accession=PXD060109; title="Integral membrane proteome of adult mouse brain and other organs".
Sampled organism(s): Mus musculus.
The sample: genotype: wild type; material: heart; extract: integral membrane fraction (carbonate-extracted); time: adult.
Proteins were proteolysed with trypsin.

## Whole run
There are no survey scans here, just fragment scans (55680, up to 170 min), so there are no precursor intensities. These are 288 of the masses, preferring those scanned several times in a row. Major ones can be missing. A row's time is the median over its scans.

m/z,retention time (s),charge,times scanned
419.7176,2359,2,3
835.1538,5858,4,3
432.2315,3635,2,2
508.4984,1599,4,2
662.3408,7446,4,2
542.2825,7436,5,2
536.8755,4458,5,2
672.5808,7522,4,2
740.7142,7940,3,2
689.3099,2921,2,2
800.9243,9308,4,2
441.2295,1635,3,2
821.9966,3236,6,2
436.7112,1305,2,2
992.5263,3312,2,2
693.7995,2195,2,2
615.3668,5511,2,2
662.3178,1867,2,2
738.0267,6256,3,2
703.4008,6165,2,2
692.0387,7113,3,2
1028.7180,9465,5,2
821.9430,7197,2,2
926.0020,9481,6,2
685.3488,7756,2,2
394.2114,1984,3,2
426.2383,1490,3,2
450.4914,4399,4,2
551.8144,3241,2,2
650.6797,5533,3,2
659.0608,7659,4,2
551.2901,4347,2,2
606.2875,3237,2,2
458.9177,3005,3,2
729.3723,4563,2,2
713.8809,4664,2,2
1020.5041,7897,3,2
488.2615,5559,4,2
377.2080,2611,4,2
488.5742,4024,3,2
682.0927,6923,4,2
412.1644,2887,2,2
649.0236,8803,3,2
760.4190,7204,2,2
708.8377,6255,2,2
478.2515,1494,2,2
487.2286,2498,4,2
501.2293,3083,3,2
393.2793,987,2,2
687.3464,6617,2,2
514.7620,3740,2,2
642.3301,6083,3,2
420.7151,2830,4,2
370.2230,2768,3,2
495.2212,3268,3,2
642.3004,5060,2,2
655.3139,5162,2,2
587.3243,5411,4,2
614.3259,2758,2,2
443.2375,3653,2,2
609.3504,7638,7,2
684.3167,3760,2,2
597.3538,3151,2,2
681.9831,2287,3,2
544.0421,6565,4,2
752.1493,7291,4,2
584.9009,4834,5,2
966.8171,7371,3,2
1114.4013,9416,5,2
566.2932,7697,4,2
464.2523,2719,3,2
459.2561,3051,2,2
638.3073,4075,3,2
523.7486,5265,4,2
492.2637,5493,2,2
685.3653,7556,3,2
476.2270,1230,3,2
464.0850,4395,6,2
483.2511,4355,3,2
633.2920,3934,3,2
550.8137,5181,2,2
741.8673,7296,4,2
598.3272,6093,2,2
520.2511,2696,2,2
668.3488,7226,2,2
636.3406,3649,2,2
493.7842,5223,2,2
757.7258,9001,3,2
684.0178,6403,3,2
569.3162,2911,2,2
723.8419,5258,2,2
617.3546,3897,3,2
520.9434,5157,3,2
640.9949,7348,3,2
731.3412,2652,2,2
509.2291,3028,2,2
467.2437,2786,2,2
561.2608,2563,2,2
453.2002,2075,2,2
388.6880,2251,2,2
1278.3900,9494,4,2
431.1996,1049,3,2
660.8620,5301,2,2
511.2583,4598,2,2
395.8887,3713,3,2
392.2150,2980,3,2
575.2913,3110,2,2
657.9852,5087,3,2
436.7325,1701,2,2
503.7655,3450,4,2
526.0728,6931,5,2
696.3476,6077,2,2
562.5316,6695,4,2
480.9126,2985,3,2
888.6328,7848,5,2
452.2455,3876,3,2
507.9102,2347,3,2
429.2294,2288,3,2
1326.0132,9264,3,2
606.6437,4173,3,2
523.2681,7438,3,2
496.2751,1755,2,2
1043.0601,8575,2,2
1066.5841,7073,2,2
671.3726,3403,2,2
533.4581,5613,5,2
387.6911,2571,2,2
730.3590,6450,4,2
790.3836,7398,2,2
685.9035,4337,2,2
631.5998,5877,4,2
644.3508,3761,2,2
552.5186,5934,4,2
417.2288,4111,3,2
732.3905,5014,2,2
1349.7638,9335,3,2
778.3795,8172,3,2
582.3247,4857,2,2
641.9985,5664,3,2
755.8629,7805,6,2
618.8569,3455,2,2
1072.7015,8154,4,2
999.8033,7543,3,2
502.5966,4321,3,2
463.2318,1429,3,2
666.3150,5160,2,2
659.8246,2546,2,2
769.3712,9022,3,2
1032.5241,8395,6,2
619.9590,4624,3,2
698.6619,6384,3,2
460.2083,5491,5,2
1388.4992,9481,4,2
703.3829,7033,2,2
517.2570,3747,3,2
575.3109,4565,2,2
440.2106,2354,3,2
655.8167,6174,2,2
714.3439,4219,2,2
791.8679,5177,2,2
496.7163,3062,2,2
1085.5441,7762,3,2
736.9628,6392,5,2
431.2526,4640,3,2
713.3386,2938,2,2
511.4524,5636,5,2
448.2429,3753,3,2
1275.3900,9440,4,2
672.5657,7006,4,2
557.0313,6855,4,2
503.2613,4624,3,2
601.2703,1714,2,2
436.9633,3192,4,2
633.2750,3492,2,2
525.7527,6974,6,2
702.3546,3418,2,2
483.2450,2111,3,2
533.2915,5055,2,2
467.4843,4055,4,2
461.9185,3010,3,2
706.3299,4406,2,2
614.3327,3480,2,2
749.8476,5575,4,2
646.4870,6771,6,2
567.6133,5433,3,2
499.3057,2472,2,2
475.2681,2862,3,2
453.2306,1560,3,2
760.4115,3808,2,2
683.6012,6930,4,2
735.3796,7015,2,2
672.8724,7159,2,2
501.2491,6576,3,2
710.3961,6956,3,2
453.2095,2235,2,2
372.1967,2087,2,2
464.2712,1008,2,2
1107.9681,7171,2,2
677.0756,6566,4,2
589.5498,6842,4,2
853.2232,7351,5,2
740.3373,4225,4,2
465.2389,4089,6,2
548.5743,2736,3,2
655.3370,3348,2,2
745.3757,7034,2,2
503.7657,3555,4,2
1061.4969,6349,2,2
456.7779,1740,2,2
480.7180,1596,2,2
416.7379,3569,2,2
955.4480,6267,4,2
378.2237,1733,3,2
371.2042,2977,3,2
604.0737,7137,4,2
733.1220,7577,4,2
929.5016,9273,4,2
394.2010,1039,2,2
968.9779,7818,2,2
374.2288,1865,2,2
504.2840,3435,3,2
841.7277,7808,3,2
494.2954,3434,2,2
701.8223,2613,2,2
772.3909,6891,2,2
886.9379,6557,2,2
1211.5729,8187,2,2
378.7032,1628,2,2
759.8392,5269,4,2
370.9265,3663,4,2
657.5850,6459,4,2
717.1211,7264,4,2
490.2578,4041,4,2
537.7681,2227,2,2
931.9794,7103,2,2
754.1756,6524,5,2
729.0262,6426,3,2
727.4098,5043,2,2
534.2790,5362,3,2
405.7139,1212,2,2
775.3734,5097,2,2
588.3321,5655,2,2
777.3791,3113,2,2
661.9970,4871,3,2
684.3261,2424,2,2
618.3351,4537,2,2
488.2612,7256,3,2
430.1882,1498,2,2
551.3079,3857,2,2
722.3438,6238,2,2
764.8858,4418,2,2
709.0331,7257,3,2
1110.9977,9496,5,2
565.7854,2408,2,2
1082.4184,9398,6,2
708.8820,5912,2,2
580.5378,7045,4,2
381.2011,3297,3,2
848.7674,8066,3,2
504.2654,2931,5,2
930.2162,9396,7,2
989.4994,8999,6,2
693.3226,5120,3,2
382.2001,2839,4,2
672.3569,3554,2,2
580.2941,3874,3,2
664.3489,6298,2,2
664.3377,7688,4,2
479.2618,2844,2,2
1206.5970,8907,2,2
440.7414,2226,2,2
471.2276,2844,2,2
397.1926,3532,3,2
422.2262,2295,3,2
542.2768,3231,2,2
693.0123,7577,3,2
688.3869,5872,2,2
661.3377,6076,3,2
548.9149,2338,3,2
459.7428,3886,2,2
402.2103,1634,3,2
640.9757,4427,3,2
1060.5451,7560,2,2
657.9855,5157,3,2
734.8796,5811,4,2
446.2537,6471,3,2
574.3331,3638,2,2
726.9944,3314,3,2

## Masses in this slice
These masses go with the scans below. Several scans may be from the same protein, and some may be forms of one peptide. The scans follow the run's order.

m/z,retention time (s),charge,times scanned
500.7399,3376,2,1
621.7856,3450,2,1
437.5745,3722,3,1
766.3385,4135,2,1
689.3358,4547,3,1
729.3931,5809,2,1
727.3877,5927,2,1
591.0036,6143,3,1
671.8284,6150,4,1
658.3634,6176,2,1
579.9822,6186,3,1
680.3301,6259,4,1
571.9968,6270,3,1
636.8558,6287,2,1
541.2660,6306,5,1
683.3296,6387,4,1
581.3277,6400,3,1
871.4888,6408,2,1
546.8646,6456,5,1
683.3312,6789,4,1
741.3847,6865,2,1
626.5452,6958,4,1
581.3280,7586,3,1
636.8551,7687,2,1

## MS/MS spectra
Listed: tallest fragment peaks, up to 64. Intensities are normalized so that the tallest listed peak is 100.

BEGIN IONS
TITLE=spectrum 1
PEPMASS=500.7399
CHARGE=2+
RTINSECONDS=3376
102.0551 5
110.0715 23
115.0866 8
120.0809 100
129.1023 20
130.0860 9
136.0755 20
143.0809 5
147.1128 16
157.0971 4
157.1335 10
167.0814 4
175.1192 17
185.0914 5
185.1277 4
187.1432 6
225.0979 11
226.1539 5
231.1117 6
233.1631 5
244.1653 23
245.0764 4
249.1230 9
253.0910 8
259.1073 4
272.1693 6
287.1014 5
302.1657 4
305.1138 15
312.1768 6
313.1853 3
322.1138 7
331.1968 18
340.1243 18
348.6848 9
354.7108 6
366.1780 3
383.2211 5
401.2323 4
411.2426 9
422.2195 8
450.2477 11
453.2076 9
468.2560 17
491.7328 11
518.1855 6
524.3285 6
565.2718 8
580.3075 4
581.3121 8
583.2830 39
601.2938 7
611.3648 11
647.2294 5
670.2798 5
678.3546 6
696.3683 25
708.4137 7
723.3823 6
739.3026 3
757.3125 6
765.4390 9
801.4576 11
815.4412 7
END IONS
Peptide: [+27.9949]-EFIDHSPK
How sure: 90%
Explained peaks: 120.0809 imm F, 583.2830 y5, 696.3683 y6, 244.1653 y2, 110.0715 imm H, 129.1023 y1-H2O, 331.1968 y3, 340.1243 internal DHS, 468.2560 y4, 147.1128 y1, 305.1138 b2, 491.7328 p-H2O++, 225.0979 internal HS, 450.2477 y4-H2O, 348.6848 y6++, 130.0860 y1-NH3, 453.2076 internal IDHS, 565.2718 y5-H2O, 422.2195 y7++, 253.0910 internal DH, 322.1138 internal DHS-H2O, 757.3125 b6, 678.3546 y6-H2O, 287.1014 b2-H2O, 226.1539 y2-H2O, 670.2798 b5, 185.0914 internal SP, 102.0551 imm E, 157.0971 internal SP-CO, 167.0814 internal SP-H2O, 366.1780 internal IDH, 739.3026 b6-H2O, 313.1853 y3-H2O

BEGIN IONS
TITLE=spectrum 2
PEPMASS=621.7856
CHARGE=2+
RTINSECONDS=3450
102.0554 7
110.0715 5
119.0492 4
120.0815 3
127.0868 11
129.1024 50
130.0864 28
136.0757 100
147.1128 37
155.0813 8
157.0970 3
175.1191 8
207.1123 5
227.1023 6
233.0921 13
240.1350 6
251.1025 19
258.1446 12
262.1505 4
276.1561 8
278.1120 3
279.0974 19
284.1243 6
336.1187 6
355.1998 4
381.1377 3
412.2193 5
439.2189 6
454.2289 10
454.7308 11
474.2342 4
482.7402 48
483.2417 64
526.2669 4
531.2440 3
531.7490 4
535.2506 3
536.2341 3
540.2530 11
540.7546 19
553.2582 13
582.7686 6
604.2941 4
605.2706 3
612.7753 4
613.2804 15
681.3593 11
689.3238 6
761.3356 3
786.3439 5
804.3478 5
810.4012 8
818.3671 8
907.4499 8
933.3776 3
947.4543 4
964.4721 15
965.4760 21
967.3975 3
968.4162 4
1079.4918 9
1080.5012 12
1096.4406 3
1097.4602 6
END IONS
Peptide: YDGPEKNYEK
How sure: 99%
Explained peaks: 136.0757 imm Y, 129.1024 y1-H2O, 482.7402 y8++, 147.1128 y1, 130.0864 y1-NH3, 251.1025 a2, 279.0974 b2, 964.4721 y8, 553.2582 y4, 258.1446 y2-H2O, 1080.5012 y9 isotope, 681.3593 y5, 454.7308 y7++ isotope, 127.0868 internal GP-CO, 540.2530 y9++, 454.2289 y7++, 1079.4918 y9, 155.0813 internal GP, 276.1561 y2, 810.4012 y6, 907.4499 y7, 102.0554 imm E, 439.2189 y3, 336.1187 b3, 284.1243 internal GPE, 227.1023 internal PE, 804.3478 b7, 412.2193 internal GPEK, 786.3439 b7-H2O, 355.1998 internal PEK, 947.4543 y8-NH3, 612.7753 p-H2O++, 535.2506 y4-H2O, 531.2440 y9-H2O++, 278.1120 internal NY, 536.2341 y4-NH3

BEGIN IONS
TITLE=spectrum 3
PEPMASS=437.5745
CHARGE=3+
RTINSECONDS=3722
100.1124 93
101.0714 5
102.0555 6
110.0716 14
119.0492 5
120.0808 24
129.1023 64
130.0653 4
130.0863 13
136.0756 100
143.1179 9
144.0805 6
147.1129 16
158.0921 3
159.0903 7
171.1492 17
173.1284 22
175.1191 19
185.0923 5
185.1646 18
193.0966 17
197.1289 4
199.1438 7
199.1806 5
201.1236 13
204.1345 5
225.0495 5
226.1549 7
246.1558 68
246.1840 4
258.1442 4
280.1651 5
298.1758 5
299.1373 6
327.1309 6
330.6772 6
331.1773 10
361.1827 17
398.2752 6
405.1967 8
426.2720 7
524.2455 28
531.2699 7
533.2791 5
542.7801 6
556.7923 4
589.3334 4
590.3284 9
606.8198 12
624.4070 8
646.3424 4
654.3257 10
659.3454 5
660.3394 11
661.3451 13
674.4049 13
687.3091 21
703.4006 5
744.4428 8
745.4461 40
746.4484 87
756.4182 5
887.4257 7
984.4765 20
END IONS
Peptide: VVKPSLYYDAR
How sure: 99%
Explained peaks: 136.0756 imm Y, 246.1558 y2, 524.2455 y4, 687.3091 y5, 984.4765 y8, 175.1191 y1, 171.1492 a2, 361.1827 y3, 624.4070 b6, 887.4257 y7, 199.1438 b2, 426.2720 internal KPSL, 204.1345 b4-NH3++, 298.1758 internal PSL, 533.2791 b9++, 280.1651 internal PSL-H2O, 556.7923 y9++, 158.0921 y1-NH3

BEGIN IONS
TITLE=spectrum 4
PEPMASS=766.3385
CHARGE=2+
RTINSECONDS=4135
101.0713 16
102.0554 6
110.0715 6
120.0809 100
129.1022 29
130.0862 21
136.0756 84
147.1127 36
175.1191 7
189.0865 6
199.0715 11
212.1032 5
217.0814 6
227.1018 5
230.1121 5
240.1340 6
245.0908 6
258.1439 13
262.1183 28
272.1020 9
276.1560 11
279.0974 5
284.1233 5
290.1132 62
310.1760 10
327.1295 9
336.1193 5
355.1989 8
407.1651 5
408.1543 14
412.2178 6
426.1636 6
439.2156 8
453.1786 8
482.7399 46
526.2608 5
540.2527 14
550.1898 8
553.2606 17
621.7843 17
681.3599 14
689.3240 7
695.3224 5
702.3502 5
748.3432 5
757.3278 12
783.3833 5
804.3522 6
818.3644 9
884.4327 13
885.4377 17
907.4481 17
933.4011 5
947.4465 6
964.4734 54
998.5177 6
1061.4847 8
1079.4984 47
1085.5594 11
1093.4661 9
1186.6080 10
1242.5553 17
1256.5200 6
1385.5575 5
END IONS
Against scan 2, this peptide measures about 289.11 Da heavier. Shared peaks include that scan's y3, y4, y5, y7, y8, y8++, y9 and y9++. Shifted by that mass: scan 2's b7 to 1093.4661 (b9 here).
Peptide: [+27.9949]-NFYDGPEKNYEK
How sure: 80%
Explained peaks: 120.0809 imm F, 136.0756 imm Y, 290.1132 b2, 964.4734 y8, 1079.4984 y9, 482.7399 y8++, 147.1127 y1, 129.1022 y1-H2O, 262.1183 a2, 130.0862 y1-NH3, 907.4481 y7, 553.2606 y4, 621.7843 y10++, 1242.5553 y10, 540.2527 y9++, 681.3599 y5, 258.1439 y2-H2O, 757.3278 p-H2O++, 276.1560 y2, 1093.4661 b9, 272.1020 b2-H2O, 355.1989 internal PEK, 439.2156 y3, 453.1786 b3, 550.1898 b4-H2O, 1061.4847 y9-H2O, 947.4465 y8-NH3, 1256.5200 b10, 412.2178 internal GPEK, 102.0554 imm E, 426.1636 internal FYD, 284.1233 internal GPE, 227.1018 internal PE, 279.0974 internal YD, 695.3224 y11++, 1385.5575 b11, 336.1193 internal YDG

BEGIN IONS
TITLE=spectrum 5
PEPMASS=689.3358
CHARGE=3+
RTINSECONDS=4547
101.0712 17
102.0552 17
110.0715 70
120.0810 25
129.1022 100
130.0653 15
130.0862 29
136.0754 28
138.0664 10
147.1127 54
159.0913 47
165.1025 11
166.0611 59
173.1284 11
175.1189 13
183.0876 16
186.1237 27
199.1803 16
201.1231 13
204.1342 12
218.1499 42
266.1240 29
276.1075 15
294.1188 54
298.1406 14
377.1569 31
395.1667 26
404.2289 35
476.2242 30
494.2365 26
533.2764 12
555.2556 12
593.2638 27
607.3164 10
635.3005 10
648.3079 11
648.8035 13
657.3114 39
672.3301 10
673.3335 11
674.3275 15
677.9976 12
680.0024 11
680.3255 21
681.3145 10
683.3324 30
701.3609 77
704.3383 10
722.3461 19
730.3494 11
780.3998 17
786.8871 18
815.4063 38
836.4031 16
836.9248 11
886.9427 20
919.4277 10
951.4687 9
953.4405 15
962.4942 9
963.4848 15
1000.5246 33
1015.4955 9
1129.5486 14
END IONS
Peptide: [+27.9949]-HQTVLDNTEGKNPAEWAK
How sure: 90%
Explained peaks: 129.1022 y1-H2O, 701.3609 y6, 110.0715 imm H, 166.0611 b1, 147.1127 y1, 294.1188 b2, 159.0913 imm W, 218.1499 y2, 815.4063 y7, 404.2289 y3, 1000.5246 y9, 377.1569 b3-H2O, 476.2242 b4-H2O, 266.1240 a2, 130.0862 y1-NH3, 186.1237 internal GK, 395.1667 b3, 494.2365 b4, 886.9427 y16++, 722.3461 b6, 786.8871 y14++, 101.0712 imm Q, 102.0552 imm E, 276.1075 b2-H2O, 298.1406 internal PAE, 201.1231 y2-NH3, 533.2764 y4, 555.2556 internal PAEWA, 730.3494 y13++, 919.4277 b8-H2O, 704.3383 b6-H2O, 607.3164 b5, 138.0664 a1

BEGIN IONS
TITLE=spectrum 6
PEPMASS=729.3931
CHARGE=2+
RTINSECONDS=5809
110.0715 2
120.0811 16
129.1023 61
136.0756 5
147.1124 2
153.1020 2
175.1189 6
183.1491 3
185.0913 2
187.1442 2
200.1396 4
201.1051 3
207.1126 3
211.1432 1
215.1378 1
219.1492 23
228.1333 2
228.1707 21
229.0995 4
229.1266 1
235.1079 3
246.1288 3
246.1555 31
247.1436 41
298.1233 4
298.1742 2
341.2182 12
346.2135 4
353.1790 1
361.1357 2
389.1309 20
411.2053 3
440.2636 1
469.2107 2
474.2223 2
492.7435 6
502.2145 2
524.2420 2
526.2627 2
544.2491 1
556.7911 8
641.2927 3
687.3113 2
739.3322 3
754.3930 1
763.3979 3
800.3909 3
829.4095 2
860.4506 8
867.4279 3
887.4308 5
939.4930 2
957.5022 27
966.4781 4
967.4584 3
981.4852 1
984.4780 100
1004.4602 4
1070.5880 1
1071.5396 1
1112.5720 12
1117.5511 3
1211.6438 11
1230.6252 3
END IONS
Relative to scan 3, this peptide measures about 147.07 Da heavier. Shared peaks include that scan's y1, y2, y4, y5, y7, y8 and y9++. Shifted by that mass: scan 3's b2 to 346.2135 (b3 here).
Peptide: FVVKPSLYYDAR
How sure: 99%
Explained peaks: 984.4780 y8, 247.1436 b2, 246.1555 y2, 219.1492 a2, 228.1707 internal VK, 120.0811 imm F, 1112.5720 y9, 1211.6438 y10, 556.7911 y9++, 492.7435 y8++, 175.1189 y1, 887.4308 y7, 136.0756 imm Y, 346.2135 b3, 966.4781 y8-H2O, 739.3322 internal PSLYYD, 967.4584 y8-NH3, 800.3909 y6, 687.3113 y5, 524.2420 y4, 185.0913 internal PS, 298.1742 internal PSL, 229.1266 y2-NH3

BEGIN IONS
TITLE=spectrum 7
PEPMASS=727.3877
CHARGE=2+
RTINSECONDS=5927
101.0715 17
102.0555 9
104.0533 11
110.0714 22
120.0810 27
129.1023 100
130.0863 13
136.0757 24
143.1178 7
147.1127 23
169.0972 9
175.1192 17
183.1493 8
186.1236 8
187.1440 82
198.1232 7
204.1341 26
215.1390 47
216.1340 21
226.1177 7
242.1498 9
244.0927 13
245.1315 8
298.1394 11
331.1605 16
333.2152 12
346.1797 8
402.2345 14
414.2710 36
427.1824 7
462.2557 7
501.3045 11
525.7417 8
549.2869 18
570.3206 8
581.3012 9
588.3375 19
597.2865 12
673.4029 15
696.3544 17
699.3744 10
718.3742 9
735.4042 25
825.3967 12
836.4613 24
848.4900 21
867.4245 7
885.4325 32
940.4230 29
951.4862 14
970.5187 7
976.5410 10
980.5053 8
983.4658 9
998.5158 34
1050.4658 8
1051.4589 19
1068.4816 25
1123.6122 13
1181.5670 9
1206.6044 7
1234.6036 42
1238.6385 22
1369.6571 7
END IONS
Peptide: SKDFQLFSSPLGK
How sure: 99%
Explained peaks: 129.1023 y1-H2O, 414.2710 y4, 120.0810 imm F, 204.1341 y2, 735.4042 y7, 147.1127 y1, 1238.6385 y11, 848.4900 y8, 216.1340 b2, 588.3375 y6, 101.0715 imm Q, 331.1605 b3, 130.0863 y1-NH3, 1123.6122 y10, 501.3045 y5, 976.5410 y9, 718.3742 p-H2O++, 186.1236 y2-H2O, 570.3206 y6-H2O, 198.1232 b2-H2O

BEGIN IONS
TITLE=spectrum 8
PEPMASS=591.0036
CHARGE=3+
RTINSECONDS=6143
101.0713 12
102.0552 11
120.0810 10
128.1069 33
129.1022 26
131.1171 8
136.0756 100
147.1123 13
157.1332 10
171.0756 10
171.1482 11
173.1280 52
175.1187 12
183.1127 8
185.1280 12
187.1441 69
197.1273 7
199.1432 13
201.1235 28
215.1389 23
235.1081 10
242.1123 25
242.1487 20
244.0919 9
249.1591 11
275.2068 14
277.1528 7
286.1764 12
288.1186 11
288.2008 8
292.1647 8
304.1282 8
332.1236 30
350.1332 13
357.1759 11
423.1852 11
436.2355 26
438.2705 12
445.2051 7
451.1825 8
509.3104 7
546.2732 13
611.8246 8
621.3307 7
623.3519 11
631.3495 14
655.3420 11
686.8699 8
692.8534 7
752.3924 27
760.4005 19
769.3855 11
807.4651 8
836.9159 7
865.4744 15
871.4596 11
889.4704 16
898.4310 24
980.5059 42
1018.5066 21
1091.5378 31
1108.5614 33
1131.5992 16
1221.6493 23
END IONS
Peptide: TLAILQIESEK[+57.0215]AELR
How sure: 65%
Could also be: TLAILQIESEKAE[+57.0215]LR - 5%; TLAILQIESE[+57.0215]KAELR - 5%
These differ only in where the modification sits.
Explained peaks, assuming the first: 187.1441 a2, 436.2355 y7-H2O++, 215.1389 b2, 1018.5066 y8, 889.4704 y7, 1131.5992 y9, 101.0713 imm Q, 175.1187 y1, 286.1764 b3, 102.0552 imm E, 871.4596 y7-H2O, 288.2008 y2, 686.8699 y11++, 197.1273 b2-H2O, 621.3307 y10-H2O++

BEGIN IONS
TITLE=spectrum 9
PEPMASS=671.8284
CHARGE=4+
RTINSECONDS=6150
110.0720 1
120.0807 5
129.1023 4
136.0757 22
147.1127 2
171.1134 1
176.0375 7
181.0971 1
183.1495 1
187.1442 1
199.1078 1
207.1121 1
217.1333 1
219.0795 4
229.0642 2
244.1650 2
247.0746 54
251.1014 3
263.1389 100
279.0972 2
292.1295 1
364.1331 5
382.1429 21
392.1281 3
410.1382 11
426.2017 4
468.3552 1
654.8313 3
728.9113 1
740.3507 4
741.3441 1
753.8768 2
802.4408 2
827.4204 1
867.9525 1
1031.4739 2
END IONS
Peptide: ARGDGPWYQFPTPEKEFID[-18.0106]HSPK
How sure: 20%
Could also be: ARGDGPWYQFPTPEKEFIDHS[-18.0106]PK - 10%; ARGDGPWYQFPTPE[-18.0106]KEFIDHSPK - 5%; ARGDGPWYQFPTPEKE[-18.0106]FIDHSPK - 5%
These differ only in where the modification sits.
Explained peaks, assuming the first: 136.0757 imm Y, 120.0807 imm F, 129.1023 y1-H2O, 740.3507 b7, 654.8313 y11++, 244.1650 y2, 147.1127 y1, 753.8768 y13++, 1031.4739 b9, 827.4204 y14++, 110.0720 imm H

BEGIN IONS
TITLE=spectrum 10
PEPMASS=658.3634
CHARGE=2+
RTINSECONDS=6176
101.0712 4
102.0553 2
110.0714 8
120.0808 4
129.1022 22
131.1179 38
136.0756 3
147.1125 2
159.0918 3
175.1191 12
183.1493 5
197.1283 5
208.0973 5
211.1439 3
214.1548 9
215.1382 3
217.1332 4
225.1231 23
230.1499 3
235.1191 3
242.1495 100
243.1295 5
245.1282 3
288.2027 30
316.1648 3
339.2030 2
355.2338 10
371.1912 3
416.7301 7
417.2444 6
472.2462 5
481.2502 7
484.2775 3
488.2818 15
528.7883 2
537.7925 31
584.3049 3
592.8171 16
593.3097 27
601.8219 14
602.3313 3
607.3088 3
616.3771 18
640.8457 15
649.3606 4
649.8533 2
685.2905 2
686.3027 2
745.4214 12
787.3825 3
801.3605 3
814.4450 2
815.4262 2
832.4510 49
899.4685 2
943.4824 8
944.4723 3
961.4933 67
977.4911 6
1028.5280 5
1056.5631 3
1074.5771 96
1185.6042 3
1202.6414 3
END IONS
Peptide: LQIESEKAELR
How sure: 99%
Explained peaks: 242.1495 b2, 1074.5771 y9, 961.4933 y8, 832.4510 y7, 537.7925 y9++, 288.2027 y2, 593.3097 y10-NH3++, 225.1231 b2-NH3, 616.3771 y5, 592.8171 y10-H2O++, 488.2818 y4, 601.8219 y10++, 175.1191 y1, 745.4214 y6, 355.2338 b3, 214.1548 a2, 943.4824 y8-H2O, 481.2502 y8++, 416.7301 y7++, 417.2444 y3, 1028.5280 b9, 472.2462 y8-H2O++, 649.3606 p-H2O++, 101.0712 imm Q, 1056.5631 y9-H2O, 1185.6042 y10-NH3, 484.2775 b4, 944.4723 y8-NH3, 1202.6414 y10, 371.1912 internal QIE, 528.7883 y9-H2O++, 102.0553 imm E, 814.4450 y7-H2O, 649.8533 p-NH3++, 815.4262 y7-NH3

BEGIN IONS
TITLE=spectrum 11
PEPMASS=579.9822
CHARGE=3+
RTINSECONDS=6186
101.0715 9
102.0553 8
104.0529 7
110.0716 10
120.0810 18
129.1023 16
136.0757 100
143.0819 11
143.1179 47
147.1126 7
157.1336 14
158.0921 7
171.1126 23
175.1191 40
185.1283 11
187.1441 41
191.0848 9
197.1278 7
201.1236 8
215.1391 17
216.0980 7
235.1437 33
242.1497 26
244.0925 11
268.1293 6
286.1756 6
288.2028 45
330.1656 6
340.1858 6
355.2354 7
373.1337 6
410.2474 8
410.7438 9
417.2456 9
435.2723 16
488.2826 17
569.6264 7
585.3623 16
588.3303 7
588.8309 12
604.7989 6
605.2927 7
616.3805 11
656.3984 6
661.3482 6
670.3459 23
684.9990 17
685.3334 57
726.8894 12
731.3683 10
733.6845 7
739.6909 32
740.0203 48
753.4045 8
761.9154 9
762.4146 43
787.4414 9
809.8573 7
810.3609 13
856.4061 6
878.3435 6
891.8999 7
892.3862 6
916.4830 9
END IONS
Compared with scan 10, this peptide measures about 422.21 Da heavier. The peaks in common include scan 10's y1, y2, y3, y4 and y5.
Peptide: TLAILQIESEKAELR with an aluminium ion in place of three protons (+23.958 Da); the site is not settled
How sure: 90%
Explained peaks: 288.2028 y2, 762.4146 y13++, 187.1441 a2, 175.1191 y1, 670.3459 y11++, 488.2826 y4, 215.1391 b2, 726.8894 y12++, 616.3805 y5, 417.2456 y3, 101.0715 imm Q, 102.0553 imm E, 753.4045 y13-H2O++, 355.2354 internal ILQ, 605.2927 y10-NH3++, 158.0921 y1-NH3, 197.1278 b2-H2O, 604.7989 y10-H2O++, 330.1656 internal IES, 661.3482 b12++, 286.1756 b3, 856.4061 y7

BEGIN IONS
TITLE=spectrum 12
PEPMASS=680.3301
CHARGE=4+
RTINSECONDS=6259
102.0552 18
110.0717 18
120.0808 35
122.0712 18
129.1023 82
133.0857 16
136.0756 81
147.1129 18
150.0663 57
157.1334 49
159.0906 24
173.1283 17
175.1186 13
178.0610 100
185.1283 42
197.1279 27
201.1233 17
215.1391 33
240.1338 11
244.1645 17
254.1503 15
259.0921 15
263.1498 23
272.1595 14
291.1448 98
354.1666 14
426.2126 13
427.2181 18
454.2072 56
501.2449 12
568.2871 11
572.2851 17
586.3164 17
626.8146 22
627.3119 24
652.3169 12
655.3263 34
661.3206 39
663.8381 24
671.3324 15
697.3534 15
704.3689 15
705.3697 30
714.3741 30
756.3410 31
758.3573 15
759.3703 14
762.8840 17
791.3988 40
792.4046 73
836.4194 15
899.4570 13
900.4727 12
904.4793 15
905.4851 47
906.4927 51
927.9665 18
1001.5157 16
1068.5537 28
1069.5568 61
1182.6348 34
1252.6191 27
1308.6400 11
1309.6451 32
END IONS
Peptide: ARGDGPW[+15.9949]YQFPTPEKEFIDHSPK
How sure: 25%
Could also be: ARGDGP[+15.9949]WYQFPTPEKEFIDHSPK - 10%
These differ only in where the modification sits.
Explained peaks, assuming the first: 129.1023 y1-H2O, 136.0756 imm Y, 120.0808 imm F, 655.3263 y11-NH3++, 1309.6451 y11-NH3, 756.3410 b7, 663.8381 y11++, 159.0906 imm W, 102.0552 imm E, 110.0717 imm H, 147.1129 y1, 244.1645 y2, 762.8840 y13++, 836.4194 y14++, 1308.6400 y11-H2O

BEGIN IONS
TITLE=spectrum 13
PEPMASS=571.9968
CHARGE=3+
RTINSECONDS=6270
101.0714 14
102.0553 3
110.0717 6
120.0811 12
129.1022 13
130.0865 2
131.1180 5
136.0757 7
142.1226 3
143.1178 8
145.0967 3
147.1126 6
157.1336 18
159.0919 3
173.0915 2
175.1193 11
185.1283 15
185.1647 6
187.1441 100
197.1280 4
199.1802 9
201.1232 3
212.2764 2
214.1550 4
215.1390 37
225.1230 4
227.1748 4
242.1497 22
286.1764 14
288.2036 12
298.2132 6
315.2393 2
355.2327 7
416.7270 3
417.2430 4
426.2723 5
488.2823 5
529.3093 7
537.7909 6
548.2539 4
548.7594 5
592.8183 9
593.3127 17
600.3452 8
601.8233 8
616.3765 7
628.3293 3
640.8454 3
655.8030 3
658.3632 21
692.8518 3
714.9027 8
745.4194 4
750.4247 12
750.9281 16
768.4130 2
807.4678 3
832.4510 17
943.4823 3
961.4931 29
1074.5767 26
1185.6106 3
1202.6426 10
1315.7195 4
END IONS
Relative to scan 11, the neutral mass is about 23.96 Da lighter. The peaks in common include that scan's b2, b3, y1, y2, y3, y4 and y5. Moved by the same mass, divided by the ion's charge: scan 11's y7 to 832.4510, y11++ to 658.3632, y12++ to 714.9027, y13++ to 750.4247.
Peptide: TLAILQIESEKAELR
How sure: 99%
Explained peaks: 187.1441 a2, 215.1390 b2, 961.4931 y8, 1074.5767 y9, 242.1497 internal LQ, 658.3632 y11++, 157.1336 internal LA-CO, 832.4510 y7, 593.3127 y10-NH3++, 750.9281 y13++ isotope, 185.1283 internal LA, 286.1764 b3, 101.0714 imm Q, 750.4247 y13++, 288.2036 y2, 175.1193 y1, 1202.6426 y10, 199.1802 internal IL-CO, 592.8183 y10-H2O++, 601.8233 y10++, 714.9027 y12++, 355.2327 internal ILQ, 616.3765 y5, 298.2132 internal LAI, 537.7909 y9++, 488.2823 y4, 426.2723 internal AILQ, 214.1550 internal LQ-CO, 417.2430 y3, 197.1280 b2-H2O, 745.4194 y6, 227.1748 internal IL, 1315.7195 y11, 1185.6106 y10-NH3, 102.0553 imm E, 943.4823 y8-H2O, 416.7270 y7++

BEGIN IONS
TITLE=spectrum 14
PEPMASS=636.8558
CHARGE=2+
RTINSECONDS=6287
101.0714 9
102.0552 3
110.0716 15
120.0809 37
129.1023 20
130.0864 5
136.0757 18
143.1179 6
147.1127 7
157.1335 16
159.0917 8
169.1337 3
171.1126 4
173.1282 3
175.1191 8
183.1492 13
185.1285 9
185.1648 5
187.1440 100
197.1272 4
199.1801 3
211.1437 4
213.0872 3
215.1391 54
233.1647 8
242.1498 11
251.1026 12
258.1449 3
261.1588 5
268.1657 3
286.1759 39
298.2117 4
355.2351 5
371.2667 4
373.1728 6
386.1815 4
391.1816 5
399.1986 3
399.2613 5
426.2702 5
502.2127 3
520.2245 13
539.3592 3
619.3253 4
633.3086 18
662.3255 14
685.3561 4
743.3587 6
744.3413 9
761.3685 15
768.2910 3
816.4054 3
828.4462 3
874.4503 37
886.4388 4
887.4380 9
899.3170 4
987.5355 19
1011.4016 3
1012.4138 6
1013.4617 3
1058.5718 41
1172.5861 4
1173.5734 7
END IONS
Relative to scan 13, the neutral mass is about 441.27 Da lighter. The peaks in common include scan 13's b2 and b3. Moved by the same mass: scan 13's y7 to 391.1816 (y3 here), y8 to 520.2245 (y4 here), y9 to 633.3086 (y5 here), y10 to 761.3685 (y6 here), y11 to 874.4503 (y7 here).
Peptide: TLAILQIES[+27.9949]EK
How sure: 90%
Explained peaks: 187.1440 a2, 215.1391 b2, 1058.5718 y9, 286.1759 b3, 874.4503 y7, 129.1023 y1-H2O, 987.5355 y8, 633.3086 y5, 157.1335 internal LA-CO, 761.3685 y6, 520.2245 y4, 242.1498 internal LQ, 744.3413 y6-NH3, 101.0714 imm Q, 185.1285 internal LA, 147.1127 y1, 373.1728 y3-H2O, 743.3587 y6-H2O, 399.2613 b4, 355.2351 internal ILQ, 426.2702 internal AILQ, 130.0864 y1-NH3, 391.1816 y3, 197.1272 b2-H2O, 371.2667 a4, 298.2117 internal LAI, 102.0552 imm E, 258.1449 y2-H2O, 502.2127 y4-H2O, 268.1657 b3-H2O

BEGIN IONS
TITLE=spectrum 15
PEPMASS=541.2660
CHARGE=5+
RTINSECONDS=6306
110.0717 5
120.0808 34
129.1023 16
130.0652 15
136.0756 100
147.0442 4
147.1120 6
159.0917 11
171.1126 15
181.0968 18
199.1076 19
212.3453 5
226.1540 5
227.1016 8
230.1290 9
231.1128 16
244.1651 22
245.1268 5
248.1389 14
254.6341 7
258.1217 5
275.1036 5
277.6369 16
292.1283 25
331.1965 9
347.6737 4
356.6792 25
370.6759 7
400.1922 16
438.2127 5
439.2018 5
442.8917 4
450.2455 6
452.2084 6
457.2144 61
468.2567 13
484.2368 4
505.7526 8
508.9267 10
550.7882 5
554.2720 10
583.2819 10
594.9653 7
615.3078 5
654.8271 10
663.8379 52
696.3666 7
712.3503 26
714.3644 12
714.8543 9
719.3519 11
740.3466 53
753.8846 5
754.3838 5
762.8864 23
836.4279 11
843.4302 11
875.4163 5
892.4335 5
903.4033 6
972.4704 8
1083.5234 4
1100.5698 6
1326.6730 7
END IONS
Compared with scan 1, the neutral mass is about 1701.83 Da heavier. Recurring here: that scan's y1, y2, y3, y4, y5 and y6.
Peptide: ARGDGPWYQFPTPEKEFIDHSPK
How sure: 99%
Explained peaks: 136.0756 imm Y, 457.2144 b5, 740.3466 b7, 663.8379 y11++, 120.0808 imm F, 712.3503 a7, 292.1283 internal YQ, 762.8864 y13++, 244.1651 y2, 199.1076 internal PT, 181.0968 internal PT-H2O, 277.6369 b6++, 129.1023 y1-H2O, 400.1922 b4, 171.1126 internal PT-CO, 468.2567 y4, 714.3644 y12++, 159.0917 imm W, 836.4279 y14++, 843.4302 y7, 508.9267 y13+++, 554.2720 b6, 583.2819 y5, 654.8271 y11-H2O++, 331.1965 y3, 227.1016 internal PE, 972.4704 y8, 370.6759 b7++, 696.3666 y6, 1326.6730 y11, 147.1120 y1, 450.2455 y4-H2O, 903.4033 b8, 452.2084 b8++, 1100.5698 y9, 754.3838 y13-H2O++ isotope, 245.1268 internal FP, 226.1540 y2-H2O, 550.7882 y9++, 875.4163 a8, 753.8846 y13-H2O++, 439.2018 b5-H2O, 615.3078 y10++, 110.0717 imm H, 484.2368 internal PEKE, 442.8917 y11+++

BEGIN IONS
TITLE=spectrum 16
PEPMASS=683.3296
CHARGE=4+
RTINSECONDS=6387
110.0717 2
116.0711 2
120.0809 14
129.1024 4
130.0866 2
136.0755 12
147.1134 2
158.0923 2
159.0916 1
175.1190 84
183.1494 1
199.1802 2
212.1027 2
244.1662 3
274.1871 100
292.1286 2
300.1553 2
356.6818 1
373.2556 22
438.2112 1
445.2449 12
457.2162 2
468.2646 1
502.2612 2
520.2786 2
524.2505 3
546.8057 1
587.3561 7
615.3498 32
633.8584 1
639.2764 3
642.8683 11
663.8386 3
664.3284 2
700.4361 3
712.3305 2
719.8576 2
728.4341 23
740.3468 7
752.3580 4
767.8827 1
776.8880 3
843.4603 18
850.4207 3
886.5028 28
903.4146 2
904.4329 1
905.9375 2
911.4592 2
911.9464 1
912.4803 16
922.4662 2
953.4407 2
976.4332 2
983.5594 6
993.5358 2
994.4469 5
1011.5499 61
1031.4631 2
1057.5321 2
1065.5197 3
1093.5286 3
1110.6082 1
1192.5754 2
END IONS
Peptide: ARGDGPWYQFPT[+27.9949]PEKEFIDHSPK
How sure: 35%
Explained peaks: 120.0809 imm F, 136.0755 imm Y, 740.3468 b7, 129.1024 y1-H2O, 776.8880 y13++, 663.8386 y11++, 244.1662 y2, 850.4207 y14++, 1065.5197 b18-H2O++, 903.4146 b8, 110.0717 imm H, 1031.4631 b9, 457.2162 b5, 147.1134 y1, 664.3284 y16+++, 905.9375 y15-NH3++, 130.0866 y1-NH3, 767.8827 y13-H2O++, 159.0916 imm W

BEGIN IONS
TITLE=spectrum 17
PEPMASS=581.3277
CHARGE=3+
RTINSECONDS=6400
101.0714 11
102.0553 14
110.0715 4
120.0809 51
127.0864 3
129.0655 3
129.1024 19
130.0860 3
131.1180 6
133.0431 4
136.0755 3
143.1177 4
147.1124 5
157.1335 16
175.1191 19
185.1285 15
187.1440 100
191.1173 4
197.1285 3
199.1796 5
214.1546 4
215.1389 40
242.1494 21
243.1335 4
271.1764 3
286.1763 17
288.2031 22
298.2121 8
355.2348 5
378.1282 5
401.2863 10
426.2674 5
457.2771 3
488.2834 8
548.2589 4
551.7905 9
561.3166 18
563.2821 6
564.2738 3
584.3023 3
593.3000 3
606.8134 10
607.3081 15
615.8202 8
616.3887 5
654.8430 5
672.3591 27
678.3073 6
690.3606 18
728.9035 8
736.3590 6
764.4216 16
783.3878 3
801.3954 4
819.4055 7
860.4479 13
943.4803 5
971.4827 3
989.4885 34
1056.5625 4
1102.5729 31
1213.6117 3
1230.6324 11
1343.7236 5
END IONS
Against scan 13, this peptide measures about 27.99 Da heavier. The peaks in common include scan 13's b2, b3, y1, y2 and y4. Moved by the same mass, divided by the ion's charge: that scan's y7 to 860.4479, y8 to 989.4885, y9 to 1102.5729, y9++ to 551.7905, y10 to 1230.6324.
Peptide: TLAILQIES[+27.9949]EKAELR
How sure: 85%
Explained peaks: 187.1440 a2, 215.1389 b2, 989.4885 y8, 1102.5729 y9, 672.3591 y11++, 288.2031 y2, 242.1494 internal LQ, 175.1191 y1, 286.1763 b3, 157.1335 internal LA-CO, 764.4216 y13++, 185.1285 internal LA, 607.3081 y10-NH3++, 102.0553 imm E, 860.4479 y7, 101.0714 imm Q, 1230.6324 y10, 606.8134 y10-H2O++, 551.7905 y9++, 615.8202 y10++, 298.2121 internal LAI, 728.9035 y12++, 488.2834 y4, 355.2348 internal ILQ, 1343.7236 y11, 214.1546 internal LQ-CO, 243.1335 internal IE, 1213.6117 y10-NH3, 271.1764 y2-NH3, 971.4827 y8-H2O, 197.1285 b2-H2O

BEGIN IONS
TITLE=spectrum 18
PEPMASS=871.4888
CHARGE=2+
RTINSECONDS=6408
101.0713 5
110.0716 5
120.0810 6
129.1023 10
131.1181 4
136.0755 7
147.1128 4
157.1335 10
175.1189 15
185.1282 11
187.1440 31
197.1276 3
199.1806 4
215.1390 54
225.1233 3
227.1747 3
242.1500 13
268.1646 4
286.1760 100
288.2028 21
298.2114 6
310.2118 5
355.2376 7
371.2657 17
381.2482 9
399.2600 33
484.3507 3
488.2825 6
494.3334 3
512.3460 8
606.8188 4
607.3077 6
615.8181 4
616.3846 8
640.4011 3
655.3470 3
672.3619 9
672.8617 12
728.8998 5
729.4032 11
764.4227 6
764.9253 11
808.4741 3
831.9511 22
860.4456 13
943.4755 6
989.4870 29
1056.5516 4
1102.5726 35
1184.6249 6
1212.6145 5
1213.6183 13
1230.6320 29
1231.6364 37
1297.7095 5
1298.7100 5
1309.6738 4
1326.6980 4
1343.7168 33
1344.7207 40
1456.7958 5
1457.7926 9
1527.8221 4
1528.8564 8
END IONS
Same neutral mass as scan 17, in a different charge state and at about the same time. Recurring here: scan 17's y8, y9, y10, y10++, y11, y11++, y12++ and y13++.
Peptide: TLAILQIES[+27.9949]EKAELR
How sure: 90%
Explained peaks: 286.1760 b3, 215.1390 b2, 1344.7207 y11 isotope, 1231.6364 y10 isotope, 1102.5726 y9, 1343.7168 y11, 399.2600 b4, 187.1440 a2, 989.4870 y8, 1230.6320 y10, 288.2028 y2, 371.2657 a4, 175.1189 y1, 242.1500 internal LQ, 860.4456 y7, 672.8617 y11++ isotope, 185.1282 internal LA, 764.9253 y13++ isotope, 157.1335 internal LA-CO, 1457.7926 y12 isotope, 381.2482 b4-H2O, 672.3619 y11++, 512.3460 b5, 607.3077 y10-NH3++, 764.4227 y13++, 298.2114 internal LAI, 488.2825 y4, 1212.6145 y10-H2O, 101.0713 imm Q, 1456.7958 y12, 728.8998 y12++, 268.1646 b3-H2O, 615.8181 y10++, 199.1806 internal IL-CO, 606.8188 y10-H2O++, 1326.6980 y11-NH3, 494.3334 b5-H2O, 197.1276 b2-H2O, 227.1747 internal IL, 640.4011 b6, 484.3507 a5

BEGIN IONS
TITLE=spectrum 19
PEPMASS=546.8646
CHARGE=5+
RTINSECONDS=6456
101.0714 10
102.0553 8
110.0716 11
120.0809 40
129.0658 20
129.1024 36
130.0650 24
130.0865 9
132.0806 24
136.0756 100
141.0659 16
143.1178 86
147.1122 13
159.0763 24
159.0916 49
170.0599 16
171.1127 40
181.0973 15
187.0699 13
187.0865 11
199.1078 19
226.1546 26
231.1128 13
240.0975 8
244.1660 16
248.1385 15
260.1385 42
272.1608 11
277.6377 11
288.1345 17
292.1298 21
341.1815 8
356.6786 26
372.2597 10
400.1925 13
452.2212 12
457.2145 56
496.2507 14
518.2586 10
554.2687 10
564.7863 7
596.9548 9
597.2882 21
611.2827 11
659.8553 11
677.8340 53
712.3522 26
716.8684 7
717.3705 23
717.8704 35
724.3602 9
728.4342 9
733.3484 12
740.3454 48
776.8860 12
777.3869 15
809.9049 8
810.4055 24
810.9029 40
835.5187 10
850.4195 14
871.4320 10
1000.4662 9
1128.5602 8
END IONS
Relative to scan 15, this peptide measures about 27.99 Da heavier. The peaks in common include scan 15's b4, b5, b6, b6++, b7, y1 and y2. Shifted by that mass: that scan's y4 to 496.2507, y5 to 611.2827, y6 to 724.3602, y7 to 871.4320, y8 to 1000.4662.
Peptide: ARGDGPWYQFPTPEKEFIDHS[+27.9949]PK
How sure: 90%
Explained peaks: 136.0756 imm Y, 457.2145 b5, 677.8340 y11++, 159.0916 imm W, 740.3454 b7, 171.1127 internal PT-CO, 120.0809 imm F, 129.1024 y1-H2O, 712.3522 a7, 226.1546 y2-H2O, 292.1298 internal YQ, 199.1078 internal PT, 244.1660 y2, 181.0973 internal PT-H2O, 777.3869 y13++ isotope, 850.4195 y14++, 496.2507 y4, 400.1925 b4, 147.1122 y1, 776.8860 y13++, 452.2212 y11+++, 611.2827 y5, 277.6377 b6++, 110.0716 imm H, 871.4320 y7, 554.2687 b6, 101.0714 imm Q, 518.2586 y13+++, 130.0865 y1-NH3, 724.3602 y6, 1000.4662 y8, 102.0553 imm E, 341.1815 y3-H2O, 1128.5602 y9, 564.7863 y9++

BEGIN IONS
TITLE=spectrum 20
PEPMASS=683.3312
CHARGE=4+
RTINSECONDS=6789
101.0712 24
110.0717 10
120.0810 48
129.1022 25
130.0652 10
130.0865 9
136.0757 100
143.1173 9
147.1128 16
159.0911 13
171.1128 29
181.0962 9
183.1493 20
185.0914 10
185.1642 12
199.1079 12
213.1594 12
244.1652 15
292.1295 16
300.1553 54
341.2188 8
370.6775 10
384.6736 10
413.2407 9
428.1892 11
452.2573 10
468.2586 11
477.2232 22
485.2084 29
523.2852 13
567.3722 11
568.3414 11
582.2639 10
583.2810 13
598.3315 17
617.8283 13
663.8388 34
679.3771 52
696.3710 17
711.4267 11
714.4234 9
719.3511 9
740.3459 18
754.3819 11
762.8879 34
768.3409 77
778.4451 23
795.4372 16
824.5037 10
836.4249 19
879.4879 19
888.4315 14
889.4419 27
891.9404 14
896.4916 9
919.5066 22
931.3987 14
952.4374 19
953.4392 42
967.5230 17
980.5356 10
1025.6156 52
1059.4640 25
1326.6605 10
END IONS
Compared with scan 15, this peptide measures about 28.00 Da heavier. Recurring here: scan 15's y2, y4, y5, y6, y11, y11++, y13++ and y14++. Moved by the same mass, divided by the ion's charge: scan 15's b4 to 428.1892, b5 to 485.2084, b6 to 582.2639, b7 to 768.3409, b7++ to 384.6736.
Peptide: [+27.9949]-ARGDGPWYQFPTPEKEFIDHSPK
How sure: 55%
Explained peaks: 136.0757 imm Y, 768.3409 b7, 120.0810 imm F, 663.8388 y11++, 762.8879 y13++, 485.2084 b5, 171.1128 internal PT-CO, 129.1022 y1-H2O, 1059.4640 b9, 101.0712 imm Q, 836.4249 y14++, 740.3459 a7, 696.3710 y6, 147.1128 y1, 292.1295 internal YQ, 244.1652 y2, 891.9404 y15-NH3++, 931.3987 b8, 159.0911 imm W, 583.2810 y5, 199.1079 internal PT, 754.3819 y13-NH3++, 428.1892 b4, 468.2586 y4, 582.2639 b6, 384.6736 b7++, 110.0717 imm H, 185.0914 internal SP, 1326.6605 y11, 181.0962 internal PT-H2O, 130.0865 y1-NH3

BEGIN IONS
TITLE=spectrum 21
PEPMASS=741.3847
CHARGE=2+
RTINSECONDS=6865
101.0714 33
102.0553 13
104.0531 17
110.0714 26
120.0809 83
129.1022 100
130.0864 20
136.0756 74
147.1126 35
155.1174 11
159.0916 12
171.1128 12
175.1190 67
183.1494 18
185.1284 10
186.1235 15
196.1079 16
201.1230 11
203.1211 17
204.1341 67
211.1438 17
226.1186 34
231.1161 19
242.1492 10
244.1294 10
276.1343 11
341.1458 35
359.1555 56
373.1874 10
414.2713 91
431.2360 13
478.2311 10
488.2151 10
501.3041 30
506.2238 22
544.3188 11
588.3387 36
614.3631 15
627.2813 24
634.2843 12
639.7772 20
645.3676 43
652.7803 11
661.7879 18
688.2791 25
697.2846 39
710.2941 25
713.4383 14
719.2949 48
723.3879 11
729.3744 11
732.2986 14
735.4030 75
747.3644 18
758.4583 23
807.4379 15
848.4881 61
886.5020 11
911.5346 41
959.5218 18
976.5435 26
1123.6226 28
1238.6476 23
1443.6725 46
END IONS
Against scan 7, the neutral mass is about 27.99 Da heavier. The peaks in common include that scan's y4, y5, y6, y7, y8, y9, y10 and y11. Moved by the same mass: that scan's b2 to 244.1294, b3 to 359.1555.
Peptide: [+27.9949]-SKDFQLFSSPLGK
How sure: 80%
Could also be: S[+27.9949]KDFQLFSSPLGK - 5%
These differ only in where the modification sits.
Explained peaks, assuming the first: 129.1022 y1-H2O, 414.2713 y4, 120.0809 imm F, 735.4030 y7, 204.1341 y2, 848.4881 y8, 359.1555 b3, 588.3387 y6, 341.1458 b3-H2O, 147.1126 y1, 226.1186 b2-H2O, 101.0714 imm Q, 501.3041 y5, 1123.6226 y10, 976.5435 y9, 1238.6476 y11, 506.2238 b4, 130.0864 y1-NH3, 747.3644 b6, 959.5218 y9-NH3, 183.1494 internal PL-CO, 211.1438 internal PL, 186.1235 y2-H2O, 171.1128 internal LG, 634.2843 b5, 276.1343 internal FQ, 244.1294 b2, 478.2311 a4, 242.1492 internal QL, 488.2151 b4-H2O

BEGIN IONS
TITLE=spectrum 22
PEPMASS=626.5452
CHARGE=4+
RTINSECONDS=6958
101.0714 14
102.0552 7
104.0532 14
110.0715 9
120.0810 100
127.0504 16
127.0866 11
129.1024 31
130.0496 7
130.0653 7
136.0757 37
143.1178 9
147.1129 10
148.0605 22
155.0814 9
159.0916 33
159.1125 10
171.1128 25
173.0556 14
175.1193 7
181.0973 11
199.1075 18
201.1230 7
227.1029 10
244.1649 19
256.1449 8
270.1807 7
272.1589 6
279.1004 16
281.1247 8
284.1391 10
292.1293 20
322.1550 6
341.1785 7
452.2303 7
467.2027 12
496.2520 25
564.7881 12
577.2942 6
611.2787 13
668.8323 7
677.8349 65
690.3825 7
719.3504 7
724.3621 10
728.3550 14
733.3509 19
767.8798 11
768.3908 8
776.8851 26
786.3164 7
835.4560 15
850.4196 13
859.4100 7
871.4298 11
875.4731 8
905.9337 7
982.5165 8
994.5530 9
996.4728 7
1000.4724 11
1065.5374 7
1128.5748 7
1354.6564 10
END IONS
Compared with scan 19, this peptide measures about 227.13 Da lighter. The peaks in common include that scan's y7, y8, y9, y9++, y11++, y11+++, y13++ and y14++. Moved by the same mass: that scan's b4 to 173.0556 (b2 here).
Peptide: GDGPWYQFPTPEKEFIDHS[+27.9949]PK
How sure: 85%
Explained peaks: 120.0810 imm F, 677.8349 y11++, 136.0757 imm Y, 159.0916 imm W, 129.1024 y1-H2O, 776.8851 y13++, 171.1128 internal PT-CO, 496.2520 y4, 292.1293 internal YQ, 244.1649 y2, 199.1075 internal PT, 173.0556 b2, 101.0714 imm Q, 728.3550 y12++, 611.2787 y5, 850.4196 y14++, 564.7881 y9++, 127.0866 internal GP-CO, 871.4298 y7, 181.0973 internal PT-H2O, 767.8798 y13-H2O++, 1000.4724 y8, 147.1129 y1, 1354.6564 y11, 284.1391 internal PW, 724.3621 y6, 227.1029 internal PE, 110.0715 imm H, 155.0814 internal GP, 256.1449 internal PW-CO, 102.0552 imm E, 341.1785 y3-H2O, 668.8323 y11-H2O++, 1128.5748 y9, 719.3504 y12-H2O++, 452.2303 y11+++, 786.3164 b7-H2O, 905.9337 y15-NH3++

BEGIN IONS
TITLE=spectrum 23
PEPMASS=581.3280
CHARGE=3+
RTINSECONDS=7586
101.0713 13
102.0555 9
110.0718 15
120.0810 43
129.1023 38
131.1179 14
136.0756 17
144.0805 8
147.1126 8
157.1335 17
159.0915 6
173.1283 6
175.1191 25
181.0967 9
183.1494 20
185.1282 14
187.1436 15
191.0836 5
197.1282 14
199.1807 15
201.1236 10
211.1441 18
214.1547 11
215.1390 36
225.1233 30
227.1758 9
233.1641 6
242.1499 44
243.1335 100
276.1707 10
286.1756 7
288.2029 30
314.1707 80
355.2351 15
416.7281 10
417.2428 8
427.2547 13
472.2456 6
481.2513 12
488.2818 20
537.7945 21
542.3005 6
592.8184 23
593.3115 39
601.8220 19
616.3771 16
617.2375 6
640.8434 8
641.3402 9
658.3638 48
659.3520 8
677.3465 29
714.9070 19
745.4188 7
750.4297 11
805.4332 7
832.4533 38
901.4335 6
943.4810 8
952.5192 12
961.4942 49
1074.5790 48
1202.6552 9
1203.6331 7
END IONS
The same neutral mass as scan 18, in a different charge state, but 20 min later. A modification may sit on another residue here, which would move the fragments between the two sites. Recurring here: that scan's y1, y2 and y4.
Peptide: [+27.9949]-TLAILQIESEKAELR
How sure: 60%
Could also be: T[+27.9949]LAILQIESEKAELR - 25%
These differ only in where the modification sits.
Explained peaks, assuming the first: 243.1335 b2, 314.1707 b3, 961.4942 y8, 658.3638 y11++, 1074.5790 y9, 242.1499 internal LQ, 593.3115 y10-NH3++, 832.4533 y7, 215.1390 a2, 225.1233 b2-H2O, 288.2029 y2, 175.1191 y1, 592.8184 y10-H2O++, 537.7945 y9++, 488.2818 y4, 601.8220 y10++, 714.9070 y12++, 157.1335 internal LA-CO, 616.3771 y5, 199.1807 internal IL-CO, 355.2351 internal ILQ, 185.1282 internal LA, 101.0713 imm Q, 427.2547 b4, 481.2513 y8++, 750.4297 y13++, 214.1547 internal LQ-CO, 416.7281 y7++, 102.0555 a1, 227.1758 internal IL, 417.2428 y3, 943.4810 y8-H2O, 286.1756 a3, 745.4188 y6, 472.2456 y8-H2O++

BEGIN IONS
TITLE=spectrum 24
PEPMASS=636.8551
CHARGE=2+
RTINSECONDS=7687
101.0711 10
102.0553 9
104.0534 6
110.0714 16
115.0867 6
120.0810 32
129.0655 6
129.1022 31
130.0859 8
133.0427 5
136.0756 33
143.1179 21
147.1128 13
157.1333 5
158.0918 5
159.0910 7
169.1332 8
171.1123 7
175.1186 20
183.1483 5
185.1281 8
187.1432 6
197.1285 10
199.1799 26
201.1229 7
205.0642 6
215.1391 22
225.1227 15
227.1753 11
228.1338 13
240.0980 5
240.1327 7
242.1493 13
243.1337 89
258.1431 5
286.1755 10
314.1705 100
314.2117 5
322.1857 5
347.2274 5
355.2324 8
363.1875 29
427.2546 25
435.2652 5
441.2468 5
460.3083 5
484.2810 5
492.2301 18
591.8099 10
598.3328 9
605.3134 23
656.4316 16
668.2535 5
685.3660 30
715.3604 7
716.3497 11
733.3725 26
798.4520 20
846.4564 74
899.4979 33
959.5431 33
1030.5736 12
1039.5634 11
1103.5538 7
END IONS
Peptide: [+27.9949]-TLAILQIESEK
How sure: 80%
Could also be: T[+27.9949]LAILQIESEK - 10%
These differ only in where the modification sits.
Explained peaks, assuming the first: 314.1705 b3, 243.1337 b2, 846.4564 y7, 959.5431 y8, 129.1022 y1-H2O, 363.1875 y3, 733.3725 y6, 199.1799 internal IL-CO, 427.2546 b4, 605.3134 y5, 215.1391 a2, 492.2301 y4, 225.1227 b2-H2O, 242.1493 internal LQ, 147.1128 y1, 1030.5736 y9, 227.1753 internal IL, 716.3497 y6-NH3, 101.0711 imm Q, 286.1755 a3, 102.0553 a1, 355.2324 internal ILQ, 130.0859 y1-NH3, 185.1281 internal LA, 715.3604 y6-H2O, 157.1333 internal LA-CO, 258.1431 y2-H2O

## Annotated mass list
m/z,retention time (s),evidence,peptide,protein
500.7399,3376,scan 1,[+27.9949]-EFIDHSPK,Ndufb5
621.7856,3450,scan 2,YDGPEKNYEK,Ndufb5
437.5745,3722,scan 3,VVKPSLYYDAR,Ndufb5
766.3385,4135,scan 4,[+27.9949]-NFYDGPEKNYEK (uncertain),"Ndufb5, if the peptide is right"
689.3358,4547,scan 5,[+27.9949]-HQTVLDNTEGKNPAEWAK,Tf
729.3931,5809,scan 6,FVVKPSLYYDAR,Ndufb5
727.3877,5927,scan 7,SKDFQLFSSPLGK,Tf
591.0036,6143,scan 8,TLAILQIESEK[+57.0215]AELR (uncertain),"Ndufb5, if the peptide is right"
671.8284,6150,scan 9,ARGDGPWYQFPTPEKEFID[-18.0106]HSPK (only a guess),"Ndufb5, if the peptide is right"
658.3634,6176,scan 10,LQIESEKAELR,Ndufb5
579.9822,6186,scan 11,TLAILQIESEKAELR with an aluminium ion in place of three protons (+23.958 Da) (unlocalised),Ndufb5
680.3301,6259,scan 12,ARGDGPW[+15.9949]YQFPTPEKEFIDHSPK (only a guess),"Ndufb5, if the peptide is right"
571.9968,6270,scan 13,TLAILQIESEKAELR,Ndufb5
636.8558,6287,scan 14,TLAILQIES[+27.9949]EK,Ndufb5
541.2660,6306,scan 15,ARGDGPWYQFPTPEKEFIDHSPK,Ndufb5
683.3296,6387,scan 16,ARGDGPWYQFPT[+27.9949]PEKEFIDHSPK (only a guess),"Ndufb5, if the peptide is right"
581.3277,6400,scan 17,TLAILQIES[+27.9949]EKAELR,Ndufb5
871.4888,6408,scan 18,TLAILQIES[+27.9949]EKAELR,Ndufb5
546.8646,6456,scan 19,ARGDGPWYQFPTPEKEFIDHS[+27.9949]PK,Ndufb5
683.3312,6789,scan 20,[+27.9949]-ARGDGPWYQFPTPEKEFIDHSPK (uncertain),"Ndufb5, if the peptide is right"
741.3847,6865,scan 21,[+27.9949]-SKDFQLFSSPLGK (site uncertain),Tf
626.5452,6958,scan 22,GDGPWYQFPTPEKEFIDHS[+27.9949]PK,Ndufb5
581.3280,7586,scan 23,[+27.9949]-TLAILQIESEKAELR (site uncertain),Ndufb5
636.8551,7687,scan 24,[+27.9949]-TLAILQIESEK (site uncertain),Ndufb5

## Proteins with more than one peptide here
- Scans 1, 2, 3, 6, 10, 11, 13, 14, 15, 17, 18, 19, 22, 23 and 24: 9 peptides of NADH dehydrogenase [ubiquinone] 1 beta subcomplex subunit 5, mitochondrial (Ndufb5, Q9CQH3). These scans cover residues 55-66, 126-150 and 162-184 of its 189 residues. Scans 4, 8, 9, 12, 16 and 20 may belong here too.
- Scans 5, 7 and 21: 2 peptides of Serotransferrin (Tf, Q921I1). These scans cover residues 298-310 and 555-572 of its 697 residues.